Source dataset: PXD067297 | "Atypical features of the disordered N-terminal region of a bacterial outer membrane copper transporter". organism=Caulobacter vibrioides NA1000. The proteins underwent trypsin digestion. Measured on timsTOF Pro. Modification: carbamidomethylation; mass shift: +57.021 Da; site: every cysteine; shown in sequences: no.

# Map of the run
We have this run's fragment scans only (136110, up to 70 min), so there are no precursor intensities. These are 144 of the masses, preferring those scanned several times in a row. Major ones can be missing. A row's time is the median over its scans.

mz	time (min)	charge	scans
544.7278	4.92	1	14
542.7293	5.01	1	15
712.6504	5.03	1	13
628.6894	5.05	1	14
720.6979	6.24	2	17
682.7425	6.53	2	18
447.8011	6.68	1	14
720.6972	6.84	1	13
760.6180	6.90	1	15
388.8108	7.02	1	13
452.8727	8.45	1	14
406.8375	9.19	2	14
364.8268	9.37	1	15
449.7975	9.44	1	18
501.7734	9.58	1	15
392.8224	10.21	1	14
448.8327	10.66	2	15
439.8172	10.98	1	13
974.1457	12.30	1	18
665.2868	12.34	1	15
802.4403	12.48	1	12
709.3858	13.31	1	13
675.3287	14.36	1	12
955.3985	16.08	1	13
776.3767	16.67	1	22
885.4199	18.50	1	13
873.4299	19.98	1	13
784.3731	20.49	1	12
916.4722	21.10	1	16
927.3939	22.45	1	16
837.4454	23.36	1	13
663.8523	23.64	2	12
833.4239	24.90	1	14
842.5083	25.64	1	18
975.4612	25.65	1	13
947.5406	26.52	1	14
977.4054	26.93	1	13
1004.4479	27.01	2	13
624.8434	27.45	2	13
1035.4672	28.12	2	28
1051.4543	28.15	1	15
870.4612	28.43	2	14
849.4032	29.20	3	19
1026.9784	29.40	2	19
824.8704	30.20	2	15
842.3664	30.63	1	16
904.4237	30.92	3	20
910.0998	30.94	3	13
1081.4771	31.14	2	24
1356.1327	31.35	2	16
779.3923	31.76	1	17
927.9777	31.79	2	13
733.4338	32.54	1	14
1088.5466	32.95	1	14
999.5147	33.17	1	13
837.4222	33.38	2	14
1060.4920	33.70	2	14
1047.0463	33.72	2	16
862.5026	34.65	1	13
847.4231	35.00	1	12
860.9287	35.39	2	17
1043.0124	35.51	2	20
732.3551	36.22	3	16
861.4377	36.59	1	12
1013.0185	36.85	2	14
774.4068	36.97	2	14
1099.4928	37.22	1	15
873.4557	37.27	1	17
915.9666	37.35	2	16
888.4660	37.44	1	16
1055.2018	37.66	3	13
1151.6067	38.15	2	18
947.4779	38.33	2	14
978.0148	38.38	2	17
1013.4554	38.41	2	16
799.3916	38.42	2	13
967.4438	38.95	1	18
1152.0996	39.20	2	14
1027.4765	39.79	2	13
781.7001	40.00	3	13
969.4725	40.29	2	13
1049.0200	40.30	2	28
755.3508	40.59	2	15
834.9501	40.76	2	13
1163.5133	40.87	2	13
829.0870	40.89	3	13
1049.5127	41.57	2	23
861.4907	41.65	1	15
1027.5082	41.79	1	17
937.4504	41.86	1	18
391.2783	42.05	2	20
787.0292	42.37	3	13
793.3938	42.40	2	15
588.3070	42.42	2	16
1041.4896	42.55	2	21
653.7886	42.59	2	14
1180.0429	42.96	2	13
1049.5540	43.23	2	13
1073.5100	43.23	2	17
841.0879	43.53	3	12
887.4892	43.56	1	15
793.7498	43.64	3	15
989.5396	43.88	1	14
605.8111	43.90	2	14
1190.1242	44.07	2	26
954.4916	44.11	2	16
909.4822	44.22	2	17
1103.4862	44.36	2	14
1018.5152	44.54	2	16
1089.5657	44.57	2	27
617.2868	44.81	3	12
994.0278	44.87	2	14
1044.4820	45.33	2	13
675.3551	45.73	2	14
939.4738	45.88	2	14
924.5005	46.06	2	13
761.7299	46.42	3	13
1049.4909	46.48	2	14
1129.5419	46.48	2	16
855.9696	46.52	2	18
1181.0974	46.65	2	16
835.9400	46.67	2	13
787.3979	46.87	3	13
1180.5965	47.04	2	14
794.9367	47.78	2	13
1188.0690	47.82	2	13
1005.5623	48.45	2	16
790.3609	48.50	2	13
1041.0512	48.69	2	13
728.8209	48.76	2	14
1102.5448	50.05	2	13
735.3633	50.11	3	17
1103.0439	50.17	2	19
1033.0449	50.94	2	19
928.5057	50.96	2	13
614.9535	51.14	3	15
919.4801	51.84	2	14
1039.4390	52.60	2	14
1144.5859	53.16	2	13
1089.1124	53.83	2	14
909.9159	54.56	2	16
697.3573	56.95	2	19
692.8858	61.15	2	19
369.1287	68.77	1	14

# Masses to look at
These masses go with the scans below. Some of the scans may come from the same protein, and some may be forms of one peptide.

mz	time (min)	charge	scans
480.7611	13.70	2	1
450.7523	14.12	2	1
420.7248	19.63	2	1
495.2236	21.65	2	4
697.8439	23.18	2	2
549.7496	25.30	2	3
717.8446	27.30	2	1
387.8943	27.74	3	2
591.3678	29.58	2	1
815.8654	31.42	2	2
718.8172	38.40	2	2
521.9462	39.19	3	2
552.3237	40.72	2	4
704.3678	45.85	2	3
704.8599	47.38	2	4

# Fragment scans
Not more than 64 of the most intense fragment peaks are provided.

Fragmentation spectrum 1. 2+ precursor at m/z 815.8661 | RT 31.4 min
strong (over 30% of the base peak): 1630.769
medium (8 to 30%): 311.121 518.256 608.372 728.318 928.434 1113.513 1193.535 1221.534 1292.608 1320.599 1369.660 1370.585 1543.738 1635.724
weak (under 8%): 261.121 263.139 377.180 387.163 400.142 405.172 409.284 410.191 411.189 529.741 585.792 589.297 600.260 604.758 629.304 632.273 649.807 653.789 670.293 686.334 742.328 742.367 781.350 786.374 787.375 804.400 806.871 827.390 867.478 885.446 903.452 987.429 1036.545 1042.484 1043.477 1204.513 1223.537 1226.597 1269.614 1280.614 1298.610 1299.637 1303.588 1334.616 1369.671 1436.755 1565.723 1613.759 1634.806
Best candidate: LM[Oxidation]QDQAFHAYVYE [99%]
Source protein: UTP--glucose-1-phosphate uridylyltransferase (CCNA_03752, A0A0H3CCD6)
Peak assignments: 1320.60 b11, 1221.53 b10, 1193.54 a10, 1292.61 a11, 311.12 y2, 1370.59 y11, 928.43 y7, 529.74 b9^2+, 781.35 y6, 806.87 parent-18^2+, 987.43 b8, 1204.51 b10-17, 410.19 y3, 787.38 b7-64 iso1, 786.37 b7-64, 1303.59 b11-17, 742.33 b12^2+, 632.27 b5

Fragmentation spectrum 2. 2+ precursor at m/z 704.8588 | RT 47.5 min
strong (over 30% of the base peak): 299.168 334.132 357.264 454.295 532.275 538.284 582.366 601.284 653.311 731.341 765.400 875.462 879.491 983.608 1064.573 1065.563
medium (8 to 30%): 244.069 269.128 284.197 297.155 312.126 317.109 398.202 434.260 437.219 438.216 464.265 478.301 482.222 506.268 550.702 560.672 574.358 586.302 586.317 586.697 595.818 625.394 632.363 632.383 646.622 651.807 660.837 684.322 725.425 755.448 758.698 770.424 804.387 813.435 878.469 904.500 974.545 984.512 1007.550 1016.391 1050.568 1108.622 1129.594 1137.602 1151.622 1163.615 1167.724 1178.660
Best candidate: ACLGQLIDLYN[Deamidated]K [75%]
Source protein: UTP--glucose-1-phosphate uridylyltransferase (CCNA_03752, A0A0H3CCD6), if the peptide is right
Peak assignments: 653.31 y5, 879.49 y7, 1064.57 y9, 538.28 y4, 660.84 y11-17^2+, 1007.55 y8, 984.51 b9

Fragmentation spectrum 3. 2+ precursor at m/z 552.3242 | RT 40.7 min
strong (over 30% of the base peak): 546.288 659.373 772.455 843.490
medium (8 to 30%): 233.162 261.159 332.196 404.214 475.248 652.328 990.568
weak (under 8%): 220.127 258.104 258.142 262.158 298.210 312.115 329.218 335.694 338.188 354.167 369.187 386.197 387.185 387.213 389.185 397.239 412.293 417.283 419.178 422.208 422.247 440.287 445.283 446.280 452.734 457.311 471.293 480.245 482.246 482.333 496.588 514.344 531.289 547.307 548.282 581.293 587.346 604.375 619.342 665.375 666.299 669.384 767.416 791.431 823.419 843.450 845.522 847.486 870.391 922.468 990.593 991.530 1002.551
Best candidate: IFALLAAQEK [99%]
Source protein: UTP--glucose-1-phosphate uridylyltransferase (CCNA_03752, A0A0H3CCD6)
Peak assignments: 843.49 y8, 659.37 y6, 546.29 y5, 772.46 y7, 332.20 b3, 475.25 y4, 990.57 y9, 233.16 a2, 261.16 b2, 404.21 y3, 417.28 a4, 298.21 internal ALL, 445.28 b4, 386.20 y3-18, 422.25 y8^2+, 258.14 y2-18, 387.19 y3-17

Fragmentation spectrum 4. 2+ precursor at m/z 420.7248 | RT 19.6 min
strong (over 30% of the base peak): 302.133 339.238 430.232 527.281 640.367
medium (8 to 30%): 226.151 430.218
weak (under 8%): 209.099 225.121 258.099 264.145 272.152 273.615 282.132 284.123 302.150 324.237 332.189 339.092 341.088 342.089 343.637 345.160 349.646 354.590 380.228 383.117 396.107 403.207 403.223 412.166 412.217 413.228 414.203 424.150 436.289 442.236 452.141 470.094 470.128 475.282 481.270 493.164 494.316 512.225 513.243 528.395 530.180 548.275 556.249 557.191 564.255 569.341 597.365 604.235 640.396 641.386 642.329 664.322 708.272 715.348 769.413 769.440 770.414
Best candidate: AELPKPGE [99%]
Source protein: UTP--glucose-1-phosphate uridylyltransferase (CCNA_03752, A0A0H3CCD6)
Peak assignments: 527.28 y5, 302.13 y3, 640.37 y6, 339.24 internal LPK, 430.23 y4, 412.22 parent-17^2+, 264.15 y5^2+, 284.12 y3-18, 769.41 y7, 380.23 internal PKPG

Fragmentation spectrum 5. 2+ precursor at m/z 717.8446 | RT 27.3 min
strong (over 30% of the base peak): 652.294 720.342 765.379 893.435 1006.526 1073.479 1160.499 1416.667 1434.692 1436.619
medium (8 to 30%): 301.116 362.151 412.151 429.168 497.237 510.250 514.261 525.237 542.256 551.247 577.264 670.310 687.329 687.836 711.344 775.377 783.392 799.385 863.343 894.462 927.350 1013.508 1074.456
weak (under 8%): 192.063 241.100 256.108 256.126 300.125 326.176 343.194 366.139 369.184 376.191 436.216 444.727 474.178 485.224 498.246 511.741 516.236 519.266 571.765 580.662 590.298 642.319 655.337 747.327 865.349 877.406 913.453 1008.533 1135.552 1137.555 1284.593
Best candidate: GAGNEIQLTDSMAK [99%]
Source protein: UTP--glucose-1-phosphate uridylyltransferase (CCNA_03752, A0A0H3CCD6)
Peak assignments: 893.44 y8, 652.29 y6, 1006.53 y9, 765.38 y7, 542.26 b6, 429.17 b5, 412.15 b5-17, 514.26 a6, 551.25 y5, 783.39 b8, 670.31 b7, 525.24 b6-17, 1135.55 y10, 642.32 a7, 343.19 internal QLT, 300.13 b4, 436.22 y4

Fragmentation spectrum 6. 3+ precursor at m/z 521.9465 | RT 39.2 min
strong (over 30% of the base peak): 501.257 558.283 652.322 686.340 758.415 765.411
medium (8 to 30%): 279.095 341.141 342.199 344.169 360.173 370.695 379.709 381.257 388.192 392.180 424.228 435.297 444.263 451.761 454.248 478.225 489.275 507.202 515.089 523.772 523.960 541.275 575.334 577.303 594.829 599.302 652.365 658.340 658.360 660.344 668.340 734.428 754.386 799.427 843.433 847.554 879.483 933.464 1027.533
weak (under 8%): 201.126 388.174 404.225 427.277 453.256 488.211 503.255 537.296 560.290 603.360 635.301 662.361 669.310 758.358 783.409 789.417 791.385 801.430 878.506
Best candidate: RACLGQLIDLYNK [99%]
Source protein: UTP--glucose-1-phosphate uridylyltransferase (CCNA_03752, A0A0H3CCD6)
Peak assignments: 686.34 b6, 652.32 y5, 558.28 b5, 501.26 b4, 765.41 y6, 342.20 internal LID, 799.43 b7, 523.77 y9-17^2+, 658.34 a6, 1027.53 b9, 392.18 internal DLY, 660.34 y11-17^2+, 668.34 b6-18, 537.30 y4, 635.30 y5-17, 388.17 b3, 669.31 b6-17, 878.51 y7

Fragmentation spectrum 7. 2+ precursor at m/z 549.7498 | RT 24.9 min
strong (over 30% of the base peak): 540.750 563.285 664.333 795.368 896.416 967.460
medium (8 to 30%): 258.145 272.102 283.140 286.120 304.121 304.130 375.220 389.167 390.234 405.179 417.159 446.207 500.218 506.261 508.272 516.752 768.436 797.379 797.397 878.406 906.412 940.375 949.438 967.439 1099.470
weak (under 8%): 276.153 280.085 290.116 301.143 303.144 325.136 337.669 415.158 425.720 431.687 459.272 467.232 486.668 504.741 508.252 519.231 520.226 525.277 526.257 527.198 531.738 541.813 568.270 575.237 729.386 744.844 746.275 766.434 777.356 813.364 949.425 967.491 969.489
Best candidate: MATMTGMVEK [99%]
Source protein: UTP--glucose-1-phosphate uridylyltransferase (CCNA_03752, A0A0H3CCD6)
Peak assignments: 664.33 y6, 896.42 y8, 795.37 y7, 563.29 y5, 540.75 parent-18^2+, 967.46 y9, 949.44 y9-18, 304.13 b3, 878.41 y8-18, 417.16 b4-18, 506.26 y4, 375.22 y3, 405.18 internal ATMT, 258.15 y2-18, 286.12 b3-18, 272.10 internal MTG-18, 290.12 internal MTG, 276.15 y2, 777.36 y7-18

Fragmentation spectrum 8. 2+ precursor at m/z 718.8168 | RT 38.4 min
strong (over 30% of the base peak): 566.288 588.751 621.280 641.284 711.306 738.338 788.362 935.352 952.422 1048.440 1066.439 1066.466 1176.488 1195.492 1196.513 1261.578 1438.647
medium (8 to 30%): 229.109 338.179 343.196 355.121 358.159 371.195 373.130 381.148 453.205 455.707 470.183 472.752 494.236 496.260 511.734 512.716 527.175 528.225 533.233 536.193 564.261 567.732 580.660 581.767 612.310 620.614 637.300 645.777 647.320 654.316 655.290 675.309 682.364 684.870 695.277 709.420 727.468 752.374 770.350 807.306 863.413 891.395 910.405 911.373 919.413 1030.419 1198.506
Best candidate: GAIEDYFDHQIE [99%]
Source protein: UTP--glucose-1-phosphate uridylyltransferase (CCNA_03752, A0A0H3CCD6)
Peak assignments: 1048.44 b9, 641.28 y5, 1176.49 b10, 1195.49 y9, 1066.44 y8, 788.36 y6, 588.75 b10^2+, 371.20 b4, 381.15 internal DHQ, 358.16 internal IED, 1030.42 b9-18, 770.35 y6-18, 911.37 b8, 343.20 a4, 645.78 y10-18^2+, 494.24 internal DHQI

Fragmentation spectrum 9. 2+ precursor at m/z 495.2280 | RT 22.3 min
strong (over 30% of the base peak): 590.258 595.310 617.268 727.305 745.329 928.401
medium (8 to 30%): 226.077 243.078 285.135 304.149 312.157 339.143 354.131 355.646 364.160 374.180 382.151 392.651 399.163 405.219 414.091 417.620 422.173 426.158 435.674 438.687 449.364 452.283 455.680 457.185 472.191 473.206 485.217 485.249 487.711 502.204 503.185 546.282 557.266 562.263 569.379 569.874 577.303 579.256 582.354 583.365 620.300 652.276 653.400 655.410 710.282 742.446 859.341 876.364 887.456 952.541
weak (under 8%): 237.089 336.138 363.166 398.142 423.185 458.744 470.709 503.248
Best candidate: LMQDQAFH [95%]
Source protein: UTP--glucose-1-phosphate uridylyltransferase (CCNA_03752, A0A0H3CCD6)
Peak assignments: 727.31 y6-18, 745.33 y6, 617.27 y5, 485.22 y4-17, 876.36 y7, 374.18 y3, 859.34 y7-17, 285.14 y2-18, 438.69 y7^2+, 364.16 y6-18^2+

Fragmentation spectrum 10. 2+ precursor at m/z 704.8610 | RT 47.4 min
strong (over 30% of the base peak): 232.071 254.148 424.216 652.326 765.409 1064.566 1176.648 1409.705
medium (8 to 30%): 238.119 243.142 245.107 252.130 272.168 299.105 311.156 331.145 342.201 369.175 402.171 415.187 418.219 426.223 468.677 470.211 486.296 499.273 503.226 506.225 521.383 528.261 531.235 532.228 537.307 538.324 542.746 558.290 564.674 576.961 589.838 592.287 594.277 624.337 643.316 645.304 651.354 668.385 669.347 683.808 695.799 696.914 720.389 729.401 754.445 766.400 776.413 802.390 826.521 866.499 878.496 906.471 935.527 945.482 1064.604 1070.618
Against scan 6, the neutral mass is about 155.11 Da lighter. The peaks in common include that scan's y4, y5, y6 and y7.
Best candidate: ACLGQ[Deamidated]LIDLYNK [75%]; else ACLGQLIDLYNK picked at isotope +1 [20%]
The extra dalton could be deamidation or an isotope peak.
Source protein: UTP--glucose-1-phosphate uridylyltransferase (CCNA_03752, A0A0H3CCD6)
Peak assignments (top candidate): 652.33 y5, 1064.57 y9, 424.22 y3, 765.41 y6, 232.07 b2, 878.50 y7, 537.31 y4, 669.35 y11^2+, 243.14 y2-18, 342.20 internal LID, 506.23 internal DLYN

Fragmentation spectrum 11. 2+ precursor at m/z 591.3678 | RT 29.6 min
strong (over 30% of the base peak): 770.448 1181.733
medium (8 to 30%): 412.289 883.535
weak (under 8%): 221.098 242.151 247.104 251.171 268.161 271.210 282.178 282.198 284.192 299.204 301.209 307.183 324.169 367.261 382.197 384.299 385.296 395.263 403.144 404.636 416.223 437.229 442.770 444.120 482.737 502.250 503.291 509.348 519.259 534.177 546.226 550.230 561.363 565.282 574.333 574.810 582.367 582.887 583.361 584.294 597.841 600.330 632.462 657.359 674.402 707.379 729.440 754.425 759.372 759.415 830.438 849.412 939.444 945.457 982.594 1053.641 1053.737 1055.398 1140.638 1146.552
Best candidate: KAVLPVAGLGTR [99%]
Source protein: UTP--glucose-1-phosphate uridylyltransferase (CCNA_03752, A0A0H3CCD6)
Peak assignments: 1181.73 parent, 770.45 y8, 412.29 b4, 883.54 y9, 982.59 y10, 574.33 y6, 1053.64 y11, 299.20 b3, 509.35 b5, 503.29 y5, 242.15 internal AGL, 282.18 b3-17, 582.37 parent-18^2+, 395.26 b4-17, 271.21 a3

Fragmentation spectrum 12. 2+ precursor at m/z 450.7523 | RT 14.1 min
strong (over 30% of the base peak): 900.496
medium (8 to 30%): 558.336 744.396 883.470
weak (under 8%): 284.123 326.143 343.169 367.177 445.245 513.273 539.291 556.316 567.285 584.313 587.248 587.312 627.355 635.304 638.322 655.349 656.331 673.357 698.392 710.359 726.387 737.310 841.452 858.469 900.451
Best candidate: RADLGAAAR [99%]
Source protein: UTP--glucose-1-phosphate uridylyltransferase (CCNA_03752, A0A0H3CCD6)
Peak assignments: 900.50 parent, 744.40 y8, 558.34 y6, 655.35 b7, 584.31 b6, 726.39 b8, 627.36 a7, 698.39 a8, 343.17 b3, 673.36 y7, 513.27 b5, 556.32 a6, 567.29 b6-17, 445.25 y5, 638.32 b7-17, 326.14 b3-17, 656.33 y7-17

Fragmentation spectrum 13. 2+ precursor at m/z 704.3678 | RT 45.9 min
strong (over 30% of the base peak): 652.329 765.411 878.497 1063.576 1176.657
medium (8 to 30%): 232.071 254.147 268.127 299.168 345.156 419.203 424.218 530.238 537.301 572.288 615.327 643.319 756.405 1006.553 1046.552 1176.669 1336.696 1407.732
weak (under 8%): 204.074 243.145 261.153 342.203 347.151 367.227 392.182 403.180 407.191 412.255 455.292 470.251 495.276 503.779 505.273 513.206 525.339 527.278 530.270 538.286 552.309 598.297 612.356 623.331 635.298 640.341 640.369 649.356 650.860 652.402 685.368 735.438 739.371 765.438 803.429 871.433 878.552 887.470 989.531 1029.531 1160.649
Relative to scan 6, this peptide measures about 156.10 Da lighter. Shared peaks include that scan's y4, y5, y6 and y7. Moved by the same mass: that scan's b3 to 232.07 (b2 here), b4 to 345.16 (b3 here), b6 to 530.24 (b5 here), b7 to 643.32 (b6 here), b9 to 871.43 (b8 here).
Best candidate: ACLGQLIDLYNK [99%]
Source protein: UTP--glucose-1-phosphate uridylyltransferase (CCNA_03752, A0A0H3CCD6)
Peak assignments: 1063.58 y9, 652.33 y5, 765.41 y6, 878.50 y7, 1176.66 y10, 530.24 b5, 424.22 y3, 643.32 b6, 232.07 b2, 1046.55 y9-17, 345.16 b3, 1006.55 y8, 537.30 y4, 1336.70 y11, 1407.73 parent, 299.17 internal LGQ, 756.41 b7, 615.33 a6, 513.21 b5-17, 871.43 b8, 261.15 y2, 392.18 internal DLY, 635.30 y5-17, 407.19 y3-17, 989.53 y8-17, 412.26 internal LGQL, 503.78 y8^2+, 739.37 b7-17, 243.15 y2-18, 342.20 internal LID

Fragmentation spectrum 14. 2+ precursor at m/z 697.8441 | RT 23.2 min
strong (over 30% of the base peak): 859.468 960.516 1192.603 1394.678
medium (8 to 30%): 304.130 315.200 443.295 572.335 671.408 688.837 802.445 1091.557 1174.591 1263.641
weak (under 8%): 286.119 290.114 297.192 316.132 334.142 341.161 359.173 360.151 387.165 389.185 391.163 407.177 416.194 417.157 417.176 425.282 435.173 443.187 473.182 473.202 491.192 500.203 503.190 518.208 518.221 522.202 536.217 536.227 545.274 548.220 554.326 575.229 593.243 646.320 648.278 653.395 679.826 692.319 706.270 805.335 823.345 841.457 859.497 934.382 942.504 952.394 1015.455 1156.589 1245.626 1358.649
Compared with scan 7, the neutral mass is about 296.19 Da heavier. The peaks in common include scan 7's b3. Shifted by that mass: that scan's y2 to 572.34 (y5 here), y3 to 671.41 (y6 here), y4 to 802.45 (y7 here), y5 to 859.47 (y8 here), y6 to 960.52 (y9 here).
Best candidate: MATMTGMVEKPAK [99%]
Source protein: UTP--glucose-1-phosphate uridylyltransferase (CCNA_03752, A0A0H3CCD6)
Peak assignments: 1394.68 parent, 960.52 y9, 859.47 y8, 1192.60 y11, 1091.56 y10, 304.13 b3, 1263.64 y12, 315.20 y3, 671.41 y6, 1174.59 y11-18, 688.84 parent-18^2+, 443.30 y4, 572.34 y5, 802.45 y7, 518.21 b5-18, 286.12 b3-18, 942.50 y9-18, 1245.63 y12-18, 575.23 b6-18, 417.16 b4-18, 417.18 internal GMVE, 593.24 b6, 805.34 b8-18, 823.35 b8, 706.27 b7-18, 536.22 b5, 391.16 internal TMTG, 290.11 internal MTG, 297.19 y3-18, 554.33 y5-18, 389.19 internal TGMV, 435.17 b4, 316.13 internal TMT-18, 407.18 a4, 653.40 y6-18, 841.46 y8-18, 334.14 internal TMT, 952.39 b9, 934.38 b9-18

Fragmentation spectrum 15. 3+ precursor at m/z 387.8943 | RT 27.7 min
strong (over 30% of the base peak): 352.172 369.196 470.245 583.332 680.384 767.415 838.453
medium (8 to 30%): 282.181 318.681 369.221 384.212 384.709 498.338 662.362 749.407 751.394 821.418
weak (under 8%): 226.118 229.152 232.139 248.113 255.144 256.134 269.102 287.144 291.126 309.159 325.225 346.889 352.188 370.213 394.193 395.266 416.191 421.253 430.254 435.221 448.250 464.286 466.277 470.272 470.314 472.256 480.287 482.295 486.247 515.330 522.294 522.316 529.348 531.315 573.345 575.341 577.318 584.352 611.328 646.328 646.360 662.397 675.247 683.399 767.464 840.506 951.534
Best candidate: LPLASPLTHGR [99%]
Source protein: Chromosome replication regulator protein HdaA (hdaA, A0A0H3C884)
Peak assignments: 680.38 y6, 470.25 y4, 767.42 y7, 369.20 y3, 838.45 y8, 583.33 y5, 352.17 y3-17, 749.41 y7-18, 662.36 y6-18, 821.42 y8-17, 282.18 internal PLA, 384.21 y7^2+, 951.53 y9, 232.14 y2, 395.27 b4, 482.30 b5, 464.29 b5-18

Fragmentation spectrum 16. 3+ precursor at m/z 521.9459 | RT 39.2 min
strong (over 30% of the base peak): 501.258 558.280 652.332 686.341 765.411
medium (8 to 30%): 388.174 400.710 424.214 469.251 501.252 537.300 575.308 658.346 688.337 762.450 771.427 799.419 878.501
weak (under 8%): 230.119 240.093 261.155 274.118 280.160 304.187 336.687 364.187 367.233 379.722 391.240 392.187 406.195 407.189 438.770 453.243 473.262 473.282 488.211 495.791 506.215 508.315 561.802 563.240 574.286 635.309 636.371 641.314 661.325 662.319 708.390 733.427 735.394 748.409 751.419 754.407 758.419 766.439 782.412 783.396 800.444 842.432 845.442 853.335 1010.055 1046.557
Same precursor as scan 6 and at about the same time. Recurring here: scan 6's b4, b5, b6, b7, y4, y5, y6 and y7.
Best candidate: RACLGQLIDLYNK [99%]
Source protein: UTP--glucose-1-phosphate uridylyltransferase (CCNA_03752, A0A0H3CCD6)
Peak assignments: 652.33 y5, 686.34 b6, 765.41 y6, 558.28 b5, 501.26 b4, 388.17 b3, 799.42 b7, 537.30 y4, 424.21 y3, 878.50 y7, 658.35 a6, 771.43 a7, 261.16 y2, 1046.56 y9-17, 473.26 a4, 635.31 y5-17, 782.41 parent^2+, 561.80 b10-18^2+, 407.19 y3-17

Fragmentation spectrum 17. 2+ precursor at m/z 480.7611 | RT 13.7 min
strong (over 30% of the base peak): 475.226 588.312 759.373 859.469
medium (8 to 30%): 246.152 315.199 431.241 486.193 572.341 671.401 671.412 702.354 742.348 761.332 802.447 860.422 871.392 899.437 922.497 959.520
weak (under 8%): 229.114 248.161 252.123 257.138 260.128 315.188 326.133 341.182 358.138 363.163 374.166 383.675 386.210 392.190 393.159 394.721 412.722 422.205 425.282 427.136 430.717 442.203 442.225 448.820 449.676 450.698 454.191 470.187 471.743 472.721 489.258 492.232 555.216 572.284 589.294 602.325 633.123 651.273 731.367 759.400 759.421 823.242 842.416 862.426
Against scan 14, this peptide measures about 434.17 Da lighter. Shared peaks include that scan's y3, y5, y6, y7 and y8.
Best candidate: TGMVEKPAK [90%]
Source protein: UTP--glucose-1-phosphate uridylyltransferase (CCNA_03752, A0A0H3CCD6)
Peak assignments: 859.47 y8, 572.34 y5, 671.41 y6, 315.20 y3, 802.45 y7

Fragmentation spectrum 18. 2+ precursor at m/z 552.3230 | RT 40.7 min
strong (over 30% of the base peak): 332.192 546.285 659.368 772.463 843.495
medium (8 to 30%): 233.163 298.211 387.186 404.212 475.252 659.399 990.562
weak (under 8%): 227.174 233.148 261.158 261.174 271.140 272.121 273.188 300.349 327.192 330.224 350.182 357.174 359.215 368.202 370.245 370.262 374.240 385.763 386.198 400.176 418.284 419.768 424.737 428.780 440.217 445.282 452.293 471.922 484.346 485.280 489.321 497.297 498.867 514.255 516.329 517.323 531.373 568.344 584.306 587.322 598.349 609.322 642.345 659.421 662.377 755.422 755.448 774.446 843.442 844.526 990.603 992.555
The same precursor as scan 3 and at about the same time. Shared peaks include that scan's b4, y3, y4, y5, y6, y7, y8 and y9.
Best candidate: IFALLAAQEK [99%]
Source protein: UTP--glucose-1-phosphate uridylyltransferase (CCNA_03752, A0A0H3CCD6)
Peak assignments: 843.50 y8, 659.37 y6, 546.29 y5, 772.46 y7, 332.19 b3, 298.21 internal ALL, 990.56 y9, 404.21 y3, 475.25 y4, 233.16 a2, 387.19 y3-17, 271.14 internal AAQ, 642.35 y6-17, 386.20 y3-18, 227.17 internal LL, 445.28 b4, 261.16 b2, 755.42 y7-17

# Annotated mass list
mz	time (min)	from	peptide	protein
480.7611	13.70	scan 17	TGMVEKPAK	UTP--glucose-1-phosphate uridylyltransferase (A0A0H3CCD6)
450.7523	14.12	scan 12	RADLGAAAR	UTP--glucose-1-phosphate uridylyltransferase (A0A0H3CCD6)
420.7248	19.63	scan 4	AELPKPGE	UTP--glucose-1-phosphate uridylyltransferase (A0A0H3CCD6)
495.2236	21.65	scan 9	LMQDQAFH	UTP--glucose-1-phosphate uridylyltransferase (A0A0H3CCD6)
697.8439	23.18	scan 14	MATMTGMVEKPAK	UTP--glucose-1-phosphate uridylyltransferase (A0A0H3CCD6)
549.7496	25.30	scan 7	MATMTGMVEK	UTP--glucose-1-phosphate uridylyltransferase (A0A0H3CCD6)
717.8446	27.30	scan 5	GAGNEIQLTDSMAK	UTP--glucose-1-phosphate uridylyltransferase (A0A0H3CCD6)
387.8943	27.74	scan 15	LPLASPLTHGR	hdaA
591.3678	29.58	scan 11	KAVLPVAGLGTR	UTP--glucose-1-phosphate uridylyltransferase (A0A0H3CCD6)
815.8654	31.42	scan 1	LM[Oxidation]QDQAFHAYVYE	UTP--glucose-1-phosphate uridylyltransferase (A0A0H3CCD6)
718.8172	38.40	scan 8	GAIEDYFDHQIE	UTP--glucose-1-phosphate uridylyltransferase (A0A0H3CCD6)
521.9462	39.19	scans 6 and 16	RACLGQLIDLYNK	UTP--glucose-1-phosphate uridylyltransferase (A0A0H3CCD6)
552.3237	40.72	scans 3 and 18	IFALLAAQEK	UTP--glucose-1-phosphate uridylyltransferase (A0A0H3CCD6)
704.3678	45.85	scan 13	ACLGQLIDLYNK	UTP--glucose-1-phosphate uridylyltransferase (A0A0H3CCD6)
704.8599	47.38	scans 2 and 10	ACLGQ[Deamidated]LIDLYNK (uncertain)	UTP--glucose-1-phosphate uridylyltransferase (A0A0H3CCD6)

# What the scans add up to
- Scans 1, 3, 4, 5, 6, 7, 8, 9, 10, 11, 12, 13, 14, 16, 17 and 18: 13 peptides of UTP--glucose-1-phosphate uridylyltransferase (CCNA_03752, A0A0H3CCD6). These scans cover residues 13-24, 69-80, 99-106, 147-159, 191-203, 222-258 and 281-289 of its 298 residues. Scan 2 may belong here too.